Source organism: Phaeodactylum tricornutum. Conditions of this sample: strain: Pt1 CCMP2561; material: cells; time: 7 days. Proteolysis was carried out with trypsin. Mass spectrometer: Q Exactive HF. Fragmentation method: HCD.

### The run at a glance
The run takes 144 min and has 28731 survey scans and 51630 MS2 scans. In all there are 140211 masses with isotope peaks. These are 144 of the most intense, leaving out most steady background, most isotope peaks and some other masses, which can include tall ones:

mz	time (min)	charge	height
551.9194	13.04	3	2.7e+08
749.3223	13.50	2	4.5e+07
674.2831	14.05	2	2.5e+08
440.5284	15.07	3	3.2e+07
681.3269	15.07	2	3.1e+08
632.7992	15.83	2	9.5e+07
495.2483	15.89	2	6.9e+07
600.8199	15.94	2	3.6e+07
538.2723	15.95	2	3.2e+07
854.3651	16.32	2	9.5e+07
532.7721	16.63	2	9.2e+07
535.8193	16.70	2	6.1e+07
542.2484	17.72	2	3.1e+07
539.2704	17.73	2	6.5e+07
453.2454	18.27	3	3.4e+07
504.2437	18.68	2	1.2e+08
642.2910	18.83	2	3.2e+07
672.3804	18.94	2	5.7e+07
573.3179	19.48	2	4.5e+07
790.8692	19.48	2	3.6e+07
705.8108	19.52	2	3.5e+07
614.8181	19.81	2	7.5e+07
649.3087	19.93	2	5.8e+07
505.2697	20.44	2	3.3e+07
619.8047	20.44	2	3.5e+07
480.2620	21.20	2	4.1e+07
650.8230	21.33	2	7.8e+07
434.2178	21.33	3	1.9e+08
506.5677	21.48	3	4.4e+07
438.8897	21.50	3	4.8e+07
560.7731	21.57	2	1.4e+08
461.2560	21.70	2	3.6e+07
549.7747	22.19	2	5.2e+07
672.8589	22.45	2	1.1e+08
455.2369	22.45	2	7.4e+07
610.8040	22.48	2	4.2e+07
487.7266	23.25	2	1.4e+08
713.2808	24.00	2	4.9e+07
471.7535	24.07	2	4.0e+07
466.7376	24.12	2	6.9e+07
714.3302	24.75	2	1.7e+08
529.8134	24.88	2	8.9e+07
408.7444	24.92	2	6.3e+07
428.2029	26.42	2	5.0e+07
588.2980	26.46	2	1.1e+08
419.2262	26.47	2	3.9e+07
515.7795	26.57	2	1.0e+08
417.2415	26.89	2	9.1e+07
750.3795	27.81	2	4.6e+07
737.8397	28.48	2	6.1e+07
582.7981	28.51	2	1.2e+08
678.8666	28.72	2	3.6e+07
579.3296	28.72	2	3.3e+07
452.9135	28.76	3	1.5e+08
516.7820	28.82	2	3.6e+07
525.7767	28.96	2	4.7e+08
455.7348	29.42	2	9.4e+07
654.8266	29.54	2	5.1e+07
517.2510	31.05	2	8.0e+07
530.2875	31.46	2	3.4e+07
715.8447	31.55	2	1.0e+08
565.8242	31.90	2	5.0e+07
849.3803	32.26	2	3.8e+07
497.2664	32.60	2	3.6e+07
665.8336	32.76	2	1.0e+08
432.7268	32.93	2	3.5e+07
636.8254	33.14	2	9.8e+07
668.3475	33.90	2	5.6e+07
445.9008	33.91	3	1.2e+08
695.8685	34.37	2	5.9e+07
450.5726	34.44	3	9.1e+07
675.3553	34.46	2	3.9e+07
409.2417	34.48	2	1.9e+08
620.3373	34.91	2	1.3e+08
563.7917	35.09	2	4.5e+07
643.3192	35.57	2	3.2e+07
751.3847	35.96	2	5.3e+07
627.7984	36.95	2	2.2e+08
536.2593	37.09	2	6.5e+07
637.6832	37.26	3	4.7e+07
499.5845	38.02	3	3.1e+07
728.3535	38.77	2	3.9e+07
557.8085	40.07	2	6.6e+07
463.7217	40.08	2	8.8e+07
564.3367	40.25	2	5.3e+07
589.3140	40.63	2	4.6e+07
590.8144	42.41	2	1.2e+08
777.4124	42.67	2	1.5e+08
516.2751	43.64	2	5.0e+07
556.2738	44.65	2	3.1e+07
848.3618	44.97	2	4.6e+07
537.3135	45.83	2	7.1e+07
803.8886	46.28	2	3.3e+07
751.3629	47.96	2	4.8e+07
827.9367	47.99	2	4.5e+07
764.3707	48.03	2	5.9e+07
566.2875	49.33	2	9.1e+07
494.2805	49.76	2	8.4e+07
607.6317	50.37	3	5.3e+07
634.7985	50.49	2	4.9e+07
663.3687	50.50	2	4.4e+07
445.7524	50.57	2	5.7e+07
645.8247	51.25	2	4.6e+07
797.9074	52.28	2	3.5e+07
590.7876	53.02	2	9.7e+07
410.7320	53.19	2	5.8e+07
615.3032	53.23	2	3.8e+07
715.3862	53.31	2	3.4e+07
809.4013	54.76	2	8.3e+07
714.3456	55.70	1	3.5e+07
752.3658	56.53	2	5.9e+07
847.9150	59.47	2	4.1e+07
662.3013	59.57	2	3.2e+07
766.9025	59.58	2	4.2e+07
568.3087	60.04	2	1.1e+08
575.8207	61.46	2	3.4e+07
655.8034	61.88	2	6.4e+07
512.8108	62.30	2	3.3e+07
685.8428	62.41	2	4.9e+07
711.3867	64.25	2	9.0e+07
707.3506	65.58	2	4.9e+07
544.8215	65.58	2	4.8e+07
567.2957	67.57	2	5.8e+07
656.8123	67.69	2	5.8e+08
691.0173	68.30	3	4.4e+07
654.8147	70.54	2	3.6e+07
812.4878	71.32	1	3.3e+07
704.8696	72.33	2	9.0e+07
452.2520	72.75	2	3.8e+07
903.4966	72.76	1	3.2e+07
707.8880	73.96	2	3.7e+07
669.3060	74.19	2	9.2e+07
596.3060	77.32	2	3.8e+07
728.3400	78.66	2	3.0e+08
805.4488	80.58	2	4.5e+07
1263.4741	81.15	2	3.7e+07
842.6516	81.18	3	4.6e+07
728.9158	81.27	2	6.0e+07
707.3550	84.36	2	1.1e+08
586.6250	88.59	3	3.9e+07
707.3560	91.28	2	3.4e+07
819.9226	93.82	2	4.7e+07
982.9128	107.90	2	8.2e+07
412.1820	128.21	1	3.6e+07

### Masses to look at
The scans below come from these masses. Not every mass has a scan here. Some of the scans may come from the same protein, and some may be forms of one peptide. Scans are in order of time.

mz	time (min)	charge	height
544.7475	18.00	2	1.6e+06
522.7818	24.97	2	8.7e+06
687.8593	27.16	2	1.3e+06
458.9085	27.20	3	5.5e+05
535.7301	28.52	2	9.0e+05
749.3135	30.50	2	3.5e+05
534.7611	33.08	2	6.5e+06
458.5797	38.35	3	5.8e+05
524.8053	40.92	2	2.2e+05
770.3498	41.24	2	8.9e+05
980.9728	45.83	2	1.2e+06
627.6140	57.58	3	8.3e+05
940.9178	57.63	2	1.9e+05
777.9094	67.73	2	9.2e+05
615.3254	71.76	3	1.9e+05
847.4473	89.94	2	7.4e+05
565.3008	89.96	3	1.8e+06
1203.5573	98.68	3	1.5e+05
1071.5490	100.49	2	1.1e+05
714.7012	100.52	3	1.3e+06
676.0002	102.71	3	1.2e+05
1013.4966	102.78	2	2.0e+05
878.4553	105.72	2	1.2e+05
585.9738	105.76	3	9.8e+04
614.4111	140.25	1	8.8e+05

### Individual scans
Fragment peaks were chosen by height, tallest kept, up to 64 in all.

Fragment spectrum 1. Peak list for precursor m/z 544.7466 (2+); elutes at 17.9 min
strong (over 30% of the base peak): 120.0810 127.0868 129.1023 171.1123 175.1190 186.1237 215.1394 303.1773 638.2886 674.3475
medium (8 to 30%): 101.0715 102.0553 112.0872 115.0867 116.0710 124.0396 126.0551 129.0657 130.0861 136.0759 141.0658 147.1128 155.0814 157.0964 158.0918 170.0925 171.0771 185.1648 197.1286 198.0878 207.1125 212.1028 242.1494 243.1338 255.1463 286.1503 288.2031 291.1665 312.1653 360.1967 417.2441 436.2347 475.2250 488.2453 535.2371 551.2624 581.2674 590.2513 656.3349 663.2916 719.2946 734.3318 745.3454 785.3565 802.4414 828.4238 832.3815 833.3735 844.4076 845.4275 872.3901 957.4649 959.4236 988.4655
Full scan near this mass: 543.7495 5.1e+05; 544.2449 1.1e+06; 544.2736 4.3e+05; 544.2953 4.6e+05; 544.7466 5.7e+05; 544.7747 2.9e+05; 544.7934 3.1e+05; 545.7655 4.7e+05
Peptide call: QSSFGYDQR at M+1
Confidence: very strong, 99%
From: Myo-inositol 2-dehydrogenase putative (PHATR_3639, B5Y3B2)
Identified fragments:
  175.1190 y1 +R
  303.1773 y2 +Q
  581.2674 y4 +YD
  638.2886 y5 +G
  785.3565 y6 +F
  872.3901 y7 +S
  959.4236 y8 +S
  158.0918 y1-NH3
  286.1503 y2-NH3
  198.0878 b2-H2O
  101.0715 a1
  535.2371 prec-H2O 2+
  112.0872 imm(R-NH3)
  120.0810 imm(F)
  136.0759 imm(Y)

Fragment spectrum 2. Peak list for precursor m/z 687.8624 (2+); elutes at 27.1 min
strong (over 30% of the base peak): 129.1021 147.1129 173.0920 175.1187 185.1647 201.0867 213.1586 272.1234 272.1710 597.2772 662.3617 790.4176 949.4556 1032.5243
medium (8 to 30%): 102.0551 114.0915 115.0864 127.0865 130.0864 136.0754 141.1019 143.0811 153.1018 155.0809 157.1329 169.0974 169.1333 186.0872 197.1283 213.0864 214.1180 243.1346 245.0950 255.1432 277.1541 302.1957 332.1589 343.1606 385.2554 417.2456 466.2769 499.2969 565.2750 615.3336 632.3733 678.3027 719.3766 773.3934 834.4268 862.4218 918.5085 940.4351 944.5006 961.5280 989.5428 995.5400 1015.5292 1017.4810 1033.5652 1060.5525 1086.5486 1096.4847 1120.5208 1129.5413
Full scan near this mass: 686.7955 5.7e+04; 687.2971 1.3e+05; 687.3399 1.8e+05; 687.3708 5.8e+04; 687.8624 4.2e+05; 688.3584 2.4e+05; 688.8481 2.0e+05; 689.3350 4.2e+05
Peptide call: AEAAAK[Carbamyl]QYNIPR
Confidence: strong, 90%
From: Myo-inositol 2-dehydrogenase putative (PHATR_3639, B5Y3B2)
Identified fragments:
  175.1187 y1 +R
  272.1710 y2 +P
  385.2554 y3 +I
  499.2969 y4 +N
  662.3617 y5 +Y
  790.4176 y6 +Q
  961.5280 y7 +K[Carbamyl]
  201.0867 b2 +AE
  272.1234 b3 +A
  343.1606 b4 +A
  255.1432 y2-NH3
  773.3934 y6-NH3
  944.5006 y7-NH3
  1015.5292 y8-NH3
  173.0920 a2
  214.1180 internal-AAA
  102.0551 imm(E)
  136.0754 imm(Y)

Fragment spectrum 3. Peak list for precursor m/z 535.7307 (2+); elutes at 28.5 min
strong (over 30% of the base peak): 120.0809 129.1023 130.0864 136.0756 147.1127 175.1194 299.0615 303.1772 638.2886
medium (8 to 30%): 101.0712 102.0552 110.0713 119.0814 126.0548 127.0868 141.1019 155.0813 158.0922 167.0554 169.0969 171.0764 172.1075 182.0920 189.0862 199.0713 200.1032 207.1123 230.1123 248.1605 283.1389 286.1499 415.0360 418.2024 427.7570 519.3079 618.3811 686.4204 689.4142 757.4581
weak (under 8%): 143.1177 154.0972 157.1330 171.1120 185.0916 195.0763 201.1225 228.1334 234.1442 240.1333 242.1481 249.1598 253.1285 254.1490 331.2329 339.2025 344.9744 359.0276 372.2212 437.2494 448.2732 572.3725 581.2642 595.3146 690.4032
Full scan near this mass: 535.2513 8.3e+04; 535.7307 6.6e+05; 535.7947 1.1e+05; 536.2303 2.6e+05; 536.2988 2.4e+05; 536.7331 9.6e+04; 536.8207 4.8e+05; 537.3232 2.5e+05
Peptide call: [Gln->pyro-Glu]-QSSFGYDQR
Confidence: very strong, 99%
From: Myo-inositol 2-dehydrogenase putative (PHATR_3639, B5Y3B2)
Identified fragments:
  175.1194 y1 +R
  303.1772 y2 +Q
  418.2024 y3 +D
  581.2642 y4 +Y
  638.2886 y5 +G
  199.0713 b2 +[Gln->pyro-Glu]-QS
  158.0922 y1-NH3
  286.1499 y2-NH3
  171.0764 a2
  101.0712 imm(Q)
  120.0809 imm(F)
  136.0756 imm(Y)
Likely interfering peptide: ESPANLQALK, charge 2, m/z 535.80; its peaks: y1 147.1127, y3 331.2329, y5 572.3725, y6 686.4204, y7 757.4581

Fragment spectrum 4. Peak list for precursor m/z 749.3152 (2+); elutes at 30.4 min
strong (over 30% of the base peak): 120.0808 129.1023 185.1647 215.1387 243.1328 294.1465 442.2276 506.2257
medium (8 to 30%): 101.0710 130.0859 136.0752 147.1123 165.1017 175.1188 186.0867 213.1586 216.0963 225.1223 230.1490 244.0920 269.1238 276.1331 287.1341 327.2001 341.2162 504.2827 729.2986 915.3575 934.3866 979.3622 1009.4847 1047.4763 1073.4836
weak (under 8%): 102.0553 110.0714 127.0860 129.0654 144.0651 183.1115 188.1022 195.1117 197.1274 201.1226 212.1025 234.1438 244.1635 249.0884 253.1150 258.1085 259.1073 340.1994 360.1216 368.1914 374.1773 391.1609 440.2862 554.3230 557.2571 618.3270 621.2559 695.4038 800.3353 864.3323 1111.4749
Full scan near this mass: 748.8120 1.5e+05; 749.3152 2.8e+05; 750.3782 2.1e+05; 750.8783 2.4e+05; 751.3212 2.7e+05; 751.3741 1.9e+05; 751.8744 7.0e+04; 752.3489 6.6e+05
Peptide call: ELFQDAGDDPDM[Oxidation]K at M+1
Confidence: very strong, 99%
From: Prokaryotic-type class I peptide chain release factors domain-containing protein (PTTT1_LOCUS13388, A0A8J9S5R7)
Identified fragments:
  147.1123 y1 +K
  294.1465 y2 +M[Oxidation]
  506.2257 y4 +PD
  621.2559 y5 +D
  864.3323 y8 +AGD
  979.3622 y9 +D
  243.1328 b2 +EL
  129.1023 y1-H2O
  130.0859 y1-NH3
  230.1490 y2-CH4SO
  391.1609 y3-H2O
  442.2276 y4-CH4SO
  557.2571 y5-CH4SO
  729.2986 y7-CH4SO
  800.3353 y8-CH4SO
  225.1223 b2-H2O
  102.0553 a1
  215.1387 a2
  244.0920 internal-DAG
  360.1216 internal-PDM[Oxidation]
  101.0710 imm(Q)
  120.0808 imm(F)

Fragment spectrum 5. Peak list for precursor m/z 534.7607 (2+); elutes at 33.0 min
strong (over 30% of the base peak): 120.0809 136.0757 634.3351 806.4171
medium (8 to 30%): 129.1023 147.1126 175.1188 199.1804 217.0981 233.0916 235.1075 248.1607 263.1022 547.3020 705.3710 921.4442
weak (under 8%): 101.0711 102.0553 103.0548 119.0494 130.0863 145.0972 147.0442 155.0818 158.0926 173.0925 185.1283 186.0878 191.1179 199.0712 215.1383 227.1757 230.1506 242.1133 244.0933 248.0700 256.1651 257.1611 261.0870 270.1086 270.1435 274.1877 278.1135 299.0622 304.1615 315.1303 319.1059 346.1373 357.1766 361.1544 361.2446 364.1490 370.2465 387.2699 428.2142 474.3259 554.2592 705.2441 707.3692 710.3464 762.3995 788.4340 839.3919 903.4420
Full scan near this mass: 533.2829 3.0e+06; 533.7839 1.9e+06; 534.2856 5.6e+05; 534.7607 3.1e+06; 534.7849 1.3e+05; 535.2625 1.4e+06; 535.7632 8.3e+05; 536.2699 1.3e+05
Peptide call: FDTASC[Carbamidomethyl]LVR
Confidence: very strong, 99%
From: Myo-inositol 2-dehydrogenase putative (PHATR_3639, B5Y3B2)
Identified fragments:
  175.1188 y1 +R
  274.1877 y2 +V
  387.2699 y3 +L
  547.3020 y4 +C[Carbamidomethyl]
  634.3351 y5 +S
  705.3710 y6 +A
  806.4171 y7 +T
  921.4442 y8 +D
  263.1022 b2 +FD
  364.1490 b3 +T
  158.0926 y1-NH3
  257.1611 y2-NH3
  370.2465 y3-NH3
  903.4420 y8-H2O
  346.1373 b3-H2O
  235.1075 a2
  145.0972 internal-TA-CO
  155.0818 internal-TA-H2O
  173.0925 internal-TA
  248.0700 internal-SC[Carbamidomethyl]
  319.1059 internal-ASC[Carbamidomethyl]
  361.1544 internal-SC[Carbamidomethyl]L
  120.0809 imm(F)

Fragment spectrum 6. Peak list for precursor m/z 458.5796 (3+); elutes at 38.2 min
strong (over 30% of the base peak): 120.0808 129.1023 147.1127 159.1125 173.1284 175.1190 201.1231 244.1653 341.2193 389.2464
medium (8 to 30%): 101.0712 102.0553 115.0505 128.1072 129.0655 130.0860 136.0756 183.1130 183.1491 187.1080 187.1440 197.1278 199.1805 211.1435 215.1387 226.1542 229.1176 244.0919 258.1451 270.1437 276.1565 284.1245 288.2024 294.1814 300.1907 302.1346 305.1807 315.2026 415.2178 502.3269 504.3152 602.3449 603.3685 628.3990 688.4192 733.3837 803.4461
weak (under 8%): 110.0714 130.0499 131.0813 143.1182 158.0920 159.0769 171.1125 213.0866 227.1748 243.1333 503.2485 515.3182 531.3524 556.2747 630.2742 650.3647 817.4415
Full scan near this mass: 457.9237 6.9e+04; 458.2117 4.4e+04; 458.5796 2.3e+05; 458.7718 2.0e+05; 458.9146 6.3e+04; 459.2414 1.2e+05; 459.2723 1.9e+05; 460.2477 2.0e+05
Peptide call: TVGGEIGSASSLAPK
Confidence: very strong, 99%
From: 60S ribosomal protein L12 (PTTT1_LOCUS18237, A0A8J9TB18)
Identified fragments:
  147.1127 y1 +K
  244.1653 y2 +P
  315.2026 y3 +A
  515.3182 y5 +SL
  602.3449 y6 +S
  817.4415 y9 +GSA
  201.1231 b2 +TV
  258.1451 b3 +G
  129.1023 y1-H2O
  130.0860 y1-NH3
  226.1542 y2-H2O
  183.1130 b2-H2O
  173.1284 a2
  244.0919 internal-GGE
  102.0553 imm(E)
Likely interfering peptide: LDSVLLEK, charge 2, m/z 458.77; its peaks: b2 229.1176, y2 276.1565, b4 415.2178, y4 502.3269, y6 688.4192, y7 803.4461

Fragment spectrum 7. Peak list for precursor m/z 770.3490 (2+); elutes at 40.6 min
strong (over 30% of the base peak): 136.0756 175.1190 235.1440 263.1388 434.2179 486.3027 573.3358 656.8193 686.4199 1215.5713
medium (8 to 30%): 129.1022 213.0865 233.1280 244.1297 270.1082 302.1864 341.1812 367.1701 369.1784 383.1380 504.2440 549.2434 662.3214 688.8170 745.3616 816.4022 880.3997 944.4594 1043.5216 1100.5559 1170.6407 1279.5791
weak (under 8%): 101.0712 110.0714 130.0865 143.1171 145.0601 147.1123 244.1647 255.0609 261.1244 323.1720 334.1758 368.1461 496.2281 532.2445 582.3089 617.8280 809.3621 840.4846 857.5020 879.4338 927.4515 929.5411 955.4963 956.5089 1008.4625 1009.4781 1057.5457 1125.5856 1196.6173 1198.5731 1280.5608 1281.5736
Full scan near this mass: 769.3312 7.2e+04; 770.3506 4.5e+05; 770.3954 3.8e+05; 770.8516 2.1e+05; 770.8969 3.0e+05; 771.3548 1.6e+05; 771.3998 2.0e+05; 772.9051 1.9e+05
Peptide call: YPN[Deamidated]GVQAM[Oxidation]IDVC[Carbamidomethyl]R
Confidence: very strong, 98%
From: Myo-inositol 2-dehydrogenase putative (PHATR_3639, B5Y3B2)
Identified fragments:
  175.1190 y1 +R
  434.2179 y3 +VC[Carbamidomethyl]
  549.2434 y4 +D
  662.3214 y5 +I
  809.3621 y6 +M[Oxidation]
  880.3997 y7 +A
  1008.4625 y8 +Q
  1279.5791 y11 +N[Deamidated]GV
  688.8170 y12 2+ +P
  261.1244 b2 +YP
  532.2445 b5 +N[Deamidated]GV
  745.3616 y6-CH4SO
  816.4022 y7-CH4SO
  944.4594 y8-CH4SO
  496.2281 y8-NH3 2+
  1100.5559 y10-CH4SO
  1215.5713 y11-CH4SO
  656.8193 y12-CH4SO 2+
  927.4515 b9-CH4SO
  233.1280 a2
  504.2440 a5
  270.1082 internal-PN[Deamidated]G
  369.1784 internal-PN[Deamidated]GV
  101.0712 imm(Q)
  136.0756 imm(Y)

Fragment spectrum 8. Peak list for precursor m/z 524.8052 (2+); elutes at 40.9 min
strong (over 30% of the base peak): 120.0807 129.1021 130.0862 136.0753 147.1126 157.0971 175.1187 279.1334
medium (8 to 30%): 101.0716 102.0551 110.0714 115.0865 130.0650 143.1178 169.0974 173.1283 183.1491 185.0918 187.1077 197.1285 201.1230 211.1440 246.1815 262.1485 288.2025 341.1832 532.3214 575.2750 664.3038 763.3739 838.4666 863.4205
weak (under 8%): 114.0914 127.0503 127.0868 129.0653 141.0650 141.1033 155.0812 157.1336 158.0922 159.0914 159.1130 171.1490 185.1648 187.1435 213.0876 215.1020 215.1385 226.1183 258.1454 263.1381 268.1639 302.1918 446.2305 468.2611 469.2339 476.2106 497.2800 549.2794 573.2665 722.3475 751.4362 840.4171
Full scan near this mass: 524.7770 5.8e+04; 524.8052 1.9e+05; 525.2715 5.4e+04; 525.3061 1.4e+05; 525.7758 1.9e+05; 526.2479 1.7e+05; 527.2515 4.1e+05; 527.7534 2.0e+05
Peptide call: no peptide assigned

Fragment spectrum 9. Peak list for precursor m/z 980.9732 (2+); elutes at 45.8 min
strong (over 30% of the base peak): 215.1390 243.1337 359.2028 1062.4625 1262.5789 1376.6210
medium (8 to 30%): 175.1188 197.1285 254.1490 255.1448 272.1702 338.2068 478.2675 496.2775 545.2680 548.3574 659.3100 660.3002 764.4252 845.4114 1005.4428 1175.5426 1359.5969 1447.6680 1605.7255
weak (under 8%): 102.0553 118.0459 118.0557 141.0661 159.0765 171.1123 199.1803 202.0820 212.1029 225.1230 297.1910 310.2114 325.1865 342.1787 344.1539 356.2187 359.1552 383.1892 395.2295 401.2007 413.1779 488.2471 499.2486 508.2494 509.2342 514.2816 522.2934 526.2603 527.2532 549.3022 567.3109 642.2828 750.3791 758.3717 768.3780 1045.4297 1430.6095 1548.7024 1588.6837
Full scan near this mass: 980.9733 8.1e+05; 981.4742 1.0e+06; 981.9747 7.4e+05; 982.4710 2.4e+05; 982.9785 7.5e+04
Peptide call: EILGTANSIGC[Carbamidomethyl]SVNGESPR
Confidence: very strong, 99%
From: 60S ribosomal protein L12 (PTTT1_LOCUS18237, A0A8J9TB18)
Identified fragments:
  175.1188 y1 +R
  272.1702 y2 +P
  359.2028 y3 +S
  488.2471 y4 +E
  545.2680 y5 +G
  659.3100 y6 +N
  758.3717 y7 +V
  845.4114 y8 +S
  1005.4428 y9 +C[Carbamidomethyl]
  1062.4625 y10 +G
  1175.5426 y11 +I
  1262.5789 y12 +S
  1376.6210 y13 +N
  1447.6680 y14 +A
  1548.7024 y15 +T
  1605.7255 y16 +G
  243.1337 b2 +EI
  356.2187 b3 +L
  514.2816 b5 +GT
  255.1448 y2-NH3
  342.1787 y3-NH3
  527.2532 y5-H2O
  642.2828 y6-NH3
  1045.4297 y10-NH3
  1359.5969 y13-NH3
  1588.6837 y16-NH3
  225.1230 b2-H2O
  338.2068 b3-H2O
  395.2295 b4-H2O
  496.2775 b5-H2O
  567.3109 b6-H2O
  102.0553 a1
  215.1390 a2
  141.0661 internal-GT-H2O
  159.0765 internal-GT
  171.1123 internal-LG
  202.0820 internal-NS
  344.1539 internal-GTAN

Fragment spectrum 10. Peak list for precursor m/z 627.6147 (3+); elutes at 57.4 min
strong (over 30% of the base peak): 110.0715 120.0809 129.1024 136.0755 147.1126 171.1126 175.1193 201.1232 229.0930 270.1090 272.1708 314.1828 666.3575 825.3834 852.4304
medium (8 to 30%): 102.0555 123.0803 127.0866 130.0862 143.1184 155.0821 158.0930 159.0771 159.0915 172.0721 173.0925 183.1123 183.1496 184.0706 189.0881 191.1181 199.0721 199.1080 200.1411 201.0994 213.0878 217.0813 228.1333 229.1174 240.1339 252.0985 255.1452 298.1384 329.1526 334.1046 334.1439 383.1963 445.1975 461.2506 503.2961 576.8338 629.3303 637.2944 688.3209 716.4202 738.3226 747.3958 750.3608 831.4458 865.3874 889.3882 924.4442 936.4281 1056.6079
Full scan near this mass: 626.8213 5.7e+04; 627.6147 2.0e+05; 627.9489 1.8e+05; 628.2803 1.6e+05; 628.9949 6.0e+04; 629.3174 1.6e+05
Peptide call: GGGGIFADM[Oxidation]AVHDLDM[Oxidation]SR
Confidence: strong, 90%
From: Myo-inositol 2-dehydrogenase putative (PHATR_3639, B5Y3B2)
Identified fragments:
  175.1193 y1 +R
  637.2944 y5
  889.3882 y7 +HD
  445.1975 y7 2+
  172.0721 b3 +GGG
  229.0930 b4 +G
  158.0930 y1-NH3
  825.3834 y7-CH4SO
  201.0994 a4
  228.1333 internal-GGI
  334.1046 internal-ADM[Oxidation]
  110.0715 imm(H)
  120.0809 imm(F)

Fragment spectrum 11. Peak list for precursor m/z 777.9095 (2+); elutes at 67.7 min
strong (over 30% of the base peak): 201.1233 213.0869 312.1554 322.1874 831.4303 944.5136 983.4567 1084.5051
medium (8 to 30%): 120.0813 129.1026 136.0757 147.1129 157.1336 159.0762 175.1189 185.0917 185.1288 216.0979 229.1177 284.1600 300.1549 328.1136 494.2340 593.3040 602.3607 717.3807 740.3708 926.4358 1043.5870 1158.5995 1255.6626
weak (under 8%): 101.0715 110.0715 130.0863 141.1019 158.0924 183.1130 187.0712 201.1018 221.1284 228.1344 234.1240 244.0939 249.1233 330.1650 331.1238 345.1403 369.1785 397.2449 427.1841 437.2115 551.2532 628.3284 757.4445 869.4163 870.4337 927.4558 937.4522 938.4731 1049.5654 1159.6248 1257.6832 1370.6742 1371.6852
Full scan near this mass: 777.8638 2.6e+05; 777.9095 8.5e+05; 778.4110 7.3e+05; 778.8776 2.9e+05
Peptide call: LADPDVINDSNLLR
Confidence: very strong, 99%
From: Prokaryotic-type class I peptide chain release factors domain-containing protein (PTTT1_LOCUS13388, A0A8J9S5R7)
Identified fragments:
  175.1189 y1 +R
  602.3607 y5
  717.3807 y6 +D
  831.4303 y7 +N
  944.5136 y8 +I
  1043.5870 y9 +V
  1158.5995 y10 +D
  1255.6626 y11 +P
  628.3284 y11 2+
  1370.6742 y12 +D
  185.1288 b2 +LA
  300.1549 b3 +D
  158.0924 y1-NH3
  157.1336 a2
  312.1554 internal-PDV
  328.1136 internal-DPD
  427.1841 internal-DPDV
  1371.6852 y12 isotope

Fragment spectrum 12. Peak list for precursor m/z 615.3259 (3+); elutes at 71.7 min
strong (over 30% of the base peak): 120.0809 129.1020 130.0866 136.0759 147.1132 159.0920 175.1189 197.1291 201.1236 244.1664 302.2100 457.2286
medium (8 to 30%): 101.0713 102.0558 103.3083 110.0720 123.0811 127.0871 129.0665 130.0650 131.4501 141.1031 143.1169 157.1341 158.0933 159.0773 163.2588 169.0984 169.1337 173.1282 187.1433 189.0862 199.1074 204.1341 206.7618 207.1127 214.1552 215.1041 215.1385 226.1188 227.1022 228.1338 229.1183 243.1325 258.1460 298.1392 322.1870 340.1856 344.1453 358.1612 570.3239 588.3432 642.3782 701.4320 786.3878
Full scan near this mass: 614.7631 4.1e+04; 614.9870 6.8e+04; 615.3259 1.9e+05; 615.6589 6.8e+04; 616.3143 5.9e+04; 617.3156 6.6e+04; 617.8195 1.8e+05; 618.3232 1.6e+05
Peptide call: IEDVLPVVQEASTM[Oxidation]APK at M+1
Confidence: weak, 60%
From: Uncharacterized protein (PHATRDRAFT_44797, B7FVP1), if the peptide is right
Identified fragments:
  147.1132 y1 +K
  244.1664 y2 +P
  243.1325 b2 +IE
  358.1612 b3 +D
  457.2286 b4 +V
  570.3239 b5 +L
  129.1020 y1-H2O
  130.0866 y1-NH3
  215.1385 a2
  101.0713 imm(Q)
  102.0558 imm(E)

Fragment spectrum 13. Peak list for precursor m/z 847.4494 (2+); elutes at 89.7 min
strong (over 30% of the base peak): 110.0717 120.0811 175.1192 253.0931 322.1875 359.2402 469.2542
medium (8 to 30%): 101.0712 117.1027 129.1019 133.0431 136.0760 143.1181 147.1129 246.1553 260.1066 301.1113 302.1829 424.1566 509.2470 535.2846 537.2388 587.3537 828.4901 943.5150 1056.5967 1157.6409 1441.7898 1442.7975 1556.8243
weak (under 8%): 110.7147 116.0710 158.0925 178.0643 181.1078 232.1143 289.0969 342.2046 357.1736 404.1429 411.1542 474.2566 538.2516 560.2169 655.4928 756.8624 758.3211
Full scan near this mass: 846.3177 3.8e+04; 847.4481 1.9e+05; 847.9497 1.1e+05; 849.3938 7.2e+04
Peptide call: HDGNLTLDQIIDIAR
Confidence: very strong, 99%
From: 60S ribosomal protein L12 (PTTT1_LOCUS18237, A0A8J9TB18)
Identified fragments:
  175.1192 y1 +R
  246.1553 y2 +A
  359.2402 y3 +I
  587.3537 y5 +ID
  828.4901 y7 +QI
  943.5150 y8 +D
  1056.5967 y9 +L
  1157.6409 y10 +T
  1441.7898 y13 +GNL
  1556.8243 y14 +D
  253.0931 b2 +HD
  424.1566 b4 +GN
  537.2388 b5 +L
  158.0925 y1-NH3
  509.2470 a5
  357.1736 internal-LDQ
  101.0712 imm(Q)
  110.0717 imm(H)
  1442.7975 y13 isotope

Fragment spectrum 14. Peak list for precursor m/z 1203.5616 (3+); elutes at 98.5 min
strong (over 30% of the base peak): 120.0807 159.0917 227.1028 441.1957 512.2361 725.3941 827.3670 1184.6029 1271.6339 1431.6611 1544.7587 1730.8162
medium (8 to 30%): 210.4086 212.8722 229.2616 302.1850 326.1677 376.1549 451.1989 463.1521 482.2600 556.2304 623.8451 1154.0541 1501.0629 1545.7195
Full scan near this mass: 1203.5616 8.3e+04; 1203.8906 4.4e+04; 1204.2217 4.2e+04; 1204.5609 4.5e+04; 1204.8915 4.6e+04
Peptide call: FTEDAM[Oxidation]EVITDPEVDAVWIC[Carbamidomethyl]SPSQFHAEQIK
Confidence: weak, 60%
From: Myo-inositol 2-dehydrogenase putative (PHATR_3639, B5Y3B2), if the peptide is right
Identified fragments:
  725.3941 y6
  1184.6029 y10
  1271.6339 y11 +S
  1431.6611 y12 +C[Carbamidomethyl]
  1544.7587 y13 +I
  1730.8162 y14 +W
  227.1028 internal-PE
  326.1677 internal-PEV
  376.1549 internal-M[Oxidation]EV
  441.1957 internal-DPEV
  512.2361 internal-PEVDA
  120.0807 imm(F)
  159.0917 imm(W)

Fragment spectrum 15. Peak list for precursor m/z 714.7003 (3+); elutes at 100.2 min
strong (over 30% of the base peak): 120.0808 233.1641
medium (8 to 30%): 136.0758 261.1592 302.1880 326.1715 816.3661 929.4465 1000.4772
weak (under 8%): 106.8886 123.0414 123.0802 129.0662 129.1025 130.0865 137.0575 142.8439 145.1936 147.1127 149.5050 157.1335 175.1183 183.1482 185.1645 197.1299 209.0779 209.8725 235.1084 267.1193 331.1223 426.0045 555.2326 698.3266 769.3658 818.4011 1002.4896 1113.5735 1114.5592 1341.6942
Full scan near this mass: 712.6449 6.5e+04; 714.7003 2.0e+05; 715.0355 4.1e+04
Peptide call: FLAGSDPIDILAIGSC[Carbamidomethyl]HIDK
Confidence: strong, 90%
From: Myo-inositol 2-dehydrogenase putative (PHATR_3639, B5Y3B2)
Identified fragments:
  147.1127 y1 +K
  816.3661 y7
  929.4465 y8 +I
  1000.4772 y9 +A
  1113.5735 y10 +L
  1341.6942 y12 +DI
  261.1592 b2 +FL
  129.1025 y1-H2O
  130.0865 y1-NH3
  233.1641 a2
  129.0662 internal-AG
  326.1715 internal-DPI
  331.1223 internal-AGSD
  120.0808 imm(F)

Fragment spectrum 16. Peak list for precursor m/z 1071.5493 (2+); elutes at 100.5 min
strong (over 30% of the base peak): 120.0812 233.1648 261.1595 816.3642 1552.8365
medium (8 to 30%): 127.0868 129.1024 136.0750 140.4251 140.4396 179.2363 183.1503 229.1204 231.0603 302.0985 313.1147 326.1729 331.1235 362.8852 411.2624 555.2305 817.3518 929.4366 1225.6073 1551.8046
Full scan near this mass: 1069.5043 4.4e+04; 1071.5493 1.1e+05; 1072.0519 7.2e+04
Same neutral mass as scan 15, at another charge and at about the same time. The peaks in common include scan 15's b2, y7 and y8.
Peptide call: FLAGSDPIDILAIGSC[Carbamidomethyl]HIDK
Confidence: weak, 60%
From: Myo-inositol 2-dehydrogenase putative (PHATR_3639, B5Y3B2), if the peptide is right
Identified fragments:
  816.3642 y7
  929.4366 y8 +I
  1551.8046 y14
  261.1595 b2 +FL
  129.1024 y1-H2O
  233.1648 a2
  229.1204 internal-ID
  326.1729 internal-DPI
  331.1235 internal-AGSD
  120.0812 imm(F)

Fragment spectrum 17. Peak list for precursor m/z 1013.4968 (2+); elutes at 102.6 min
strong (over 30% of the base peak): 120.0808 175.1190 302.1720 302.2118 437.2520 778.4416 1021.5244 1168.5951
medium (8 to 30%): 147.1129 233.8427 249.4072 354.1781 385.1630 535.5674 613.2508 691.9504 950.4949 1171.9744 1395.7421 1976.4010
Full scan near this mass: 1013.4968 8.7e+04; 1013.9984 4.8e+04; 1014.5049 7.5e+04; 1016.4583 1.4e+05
Peptide call: AGTGGSEANIFAGDLLDVYR
Confidence: strong, 90%
From: Prokaryotic-type class I peptide chain release factors domain-containing protein (PTTT1_LOCUS13388, A0A8J9S5R7)
Identified fragments:
  175.1190 y1 +R
  437.2520 y3 +VY
  778.4416 y6 +LLD
  950.4949 y8 +GD
  1021.5244 y9 +A
  1168.5951 y10 +F
  1395.7421 y12 +NI
  613.2508 b8-H2O
  120.0808 imm(F)

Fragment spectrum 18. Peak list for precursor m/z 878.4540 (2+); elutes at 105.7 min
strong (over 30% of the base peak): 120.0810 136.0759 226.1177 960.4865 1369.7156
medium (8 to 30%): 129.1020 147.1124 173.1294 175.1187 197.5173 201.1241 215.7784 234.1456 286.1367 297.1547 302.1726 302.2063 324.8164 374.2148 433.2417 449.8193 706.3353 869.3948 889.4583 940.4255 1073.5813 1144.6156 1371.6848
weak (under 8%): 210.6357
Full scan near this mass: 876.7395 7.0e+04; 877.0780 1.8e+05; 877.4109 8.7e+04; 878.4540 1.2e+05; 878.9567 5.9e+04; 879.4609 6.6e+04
Peptide call: ADVTPQALAC[Carbamidomethyl]LLEQAR
Confidence: very strong, 99%
From: Uncharacterized protein (PHATRDRAFT_44797, B7FVP1)
Identified fragments:
  175.1187 y1 +R
  374.2148 y3 +QA
  889.4583 y7
  960.4865 y8 +A
  1073.5813 y9 +L
  1144.6156 y10 +A
  1369.7156 y12 +PQ
  286.1367 b3 +ADV
  297.1547 internal-PQA

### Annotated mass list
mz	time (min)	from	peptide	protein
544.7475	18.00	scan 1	QSSFGYDQR at M+1	Myo-inositol 2-dehydrogenase putative (B5Y3B2)
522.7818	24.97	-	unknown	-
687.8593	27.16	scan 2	AEAAAK[Carbamyl]QYNIPR	Myo-inositol 2-dehydrogenase putative (B5Y3B2)
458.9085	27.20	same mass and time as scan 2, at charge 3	AEAAAK[Carbamyl]QYNIPR	Myo-inositol 2-dehydrogenase putative (B5Y3B2)
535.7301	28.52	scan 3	[Gln->pyro-Glu]-QSSFGYDQR	Myo-inositol 2-dehydrogenase putative (B5Y3B2)
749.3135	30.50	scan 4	ELFQDAGDDPDM[Oxidation]K at M+1	Prokaryotic-type class I peptide chain release factors domain-containing protein (A0A8J9S5R7)
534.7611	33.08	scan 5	FDTASC[Carbamidomethyl]LVR	Myo-inositol 2-dehydrogenase putative (B5Y3B2)
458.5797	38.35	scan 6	TVGGEIGSASSLAPK	60S ribosomal protein L12 (A0A8J9TB18)
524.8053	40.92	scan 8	unknown	-
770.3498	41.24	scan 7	YPN[Deamidated]GVQAM[Oxidation]IDVC[Carbamidomethyl]R	Myo-inositol 2-dehydrogenase putative (B5Y3B2)
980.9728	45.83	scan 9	EILGTANSIGC[Carbamidomethyl]SVNGESPR	60S ribosomal protein L12 (A0A8J9TB18)
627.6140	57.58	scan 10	GGGGIFADM[Oxidation]AVHDLDM[Oxidation]SR	Myo-inositol 2-dehydrogenase putative (B5Y3B2)
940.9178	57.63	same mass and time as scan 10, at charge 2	GGGGIFADM[Oxidation]AVHDLDM[Oxidation]SR	Myo-inositol 2-dehydrogenase putative (B5Y3B2)
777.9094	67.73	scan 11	LADPDVINDSNLLR	Prokaryotic-type class I peptide chain release factors domain-containing protein (A0A8J9S5R7)
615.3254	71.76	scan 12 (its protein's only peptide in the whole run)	IEDVLPVVQEASTM[Oxidation]APK at M+1 (uncertain)	Uncharacterized protein (B7FVP1), if the peptide is right (rests on one peptide)
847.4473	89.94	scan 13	HDGNLTLDQIIDIAR	60S ribosomal protein L12 (A0A8J9TB18)
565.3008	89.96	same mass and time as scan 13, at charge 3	HDGNLTLDQIIDIAR	60S ribosomal protein L12 (A0A8J9TB18)
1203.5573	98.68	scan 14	FTEDAM[Oxidation]EVITDPEVDAVWIC[Carbamidomethyl]SPSQFHAEQIK (uncertain)	Myo-inositol 2-dehydrogenase putative (B5Y3B2), if the peptide is right
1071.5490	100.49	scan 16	FLAGSDPIDILAIGSC[Carbamidomethyl]HIDK (uncertain)	Myo-inositol 2-dehydrogenase putative (B5Y3B2), if the peptide is right
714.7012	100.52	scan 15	FLAGSDPIDILAIGSC[Carbamidomethyl]HIDK	Myo-inositol 2-dehydrogenase putative (B5Y3B2)
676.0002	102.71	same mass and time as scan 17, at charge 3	AGTGGSEANIFAGDLLDVYR	Prokaryotic-type class I peptide chain release factors domain-containing protein (A0A8J9S5R7)
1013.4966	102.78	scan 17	AGTGGSEANIFAGDLLDVYR	Prokaryotic-type class I peptide chain release factors domain-containing protein (A0A8J9S5R7)
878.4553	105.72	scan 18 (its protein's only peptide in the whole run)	ADVTPQALAC[Carbamidomethyl]LLEQAR	Uncharacterized protein (B7FVP1) (rests on one peptide)
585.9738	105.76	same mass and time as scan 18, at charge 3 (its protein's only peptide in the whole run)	ADVTPQALAC[Carbamidomethyl]LLEQAR	Uncharacterized protein (B7FVP1) (rests on one peptide)
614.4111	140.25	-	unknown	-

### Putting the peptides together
- Scans 1, 2, 3, 5, 7, 10 and 15: 6 peptides of Myo-inositol 2-dehydrogenase putative (PHATR_3639, B5Y3B2). These scans cover residues 49-60, 174-211 and 222-252 of its 347 residues. Scans 14 and 16 may belong here too.
- Scans 4, 11 and 17: 3 peptides of Prokaryotic-type class I peptide chain release factors domain-containing protein (PTTT1_LOCUS13388, A0A8J9S5R7). These scans cover residues 19-32, 63-75 and 117-136 of its 358 residues.
- Scans 6, 9 and 13: 3 peptides of 60S ribosomal protein L12 (PTTT1_LOCUS18237, A0A8J9TB18). These scans cover residues 16-30, 99-113 and 130-148 of its 164 residues.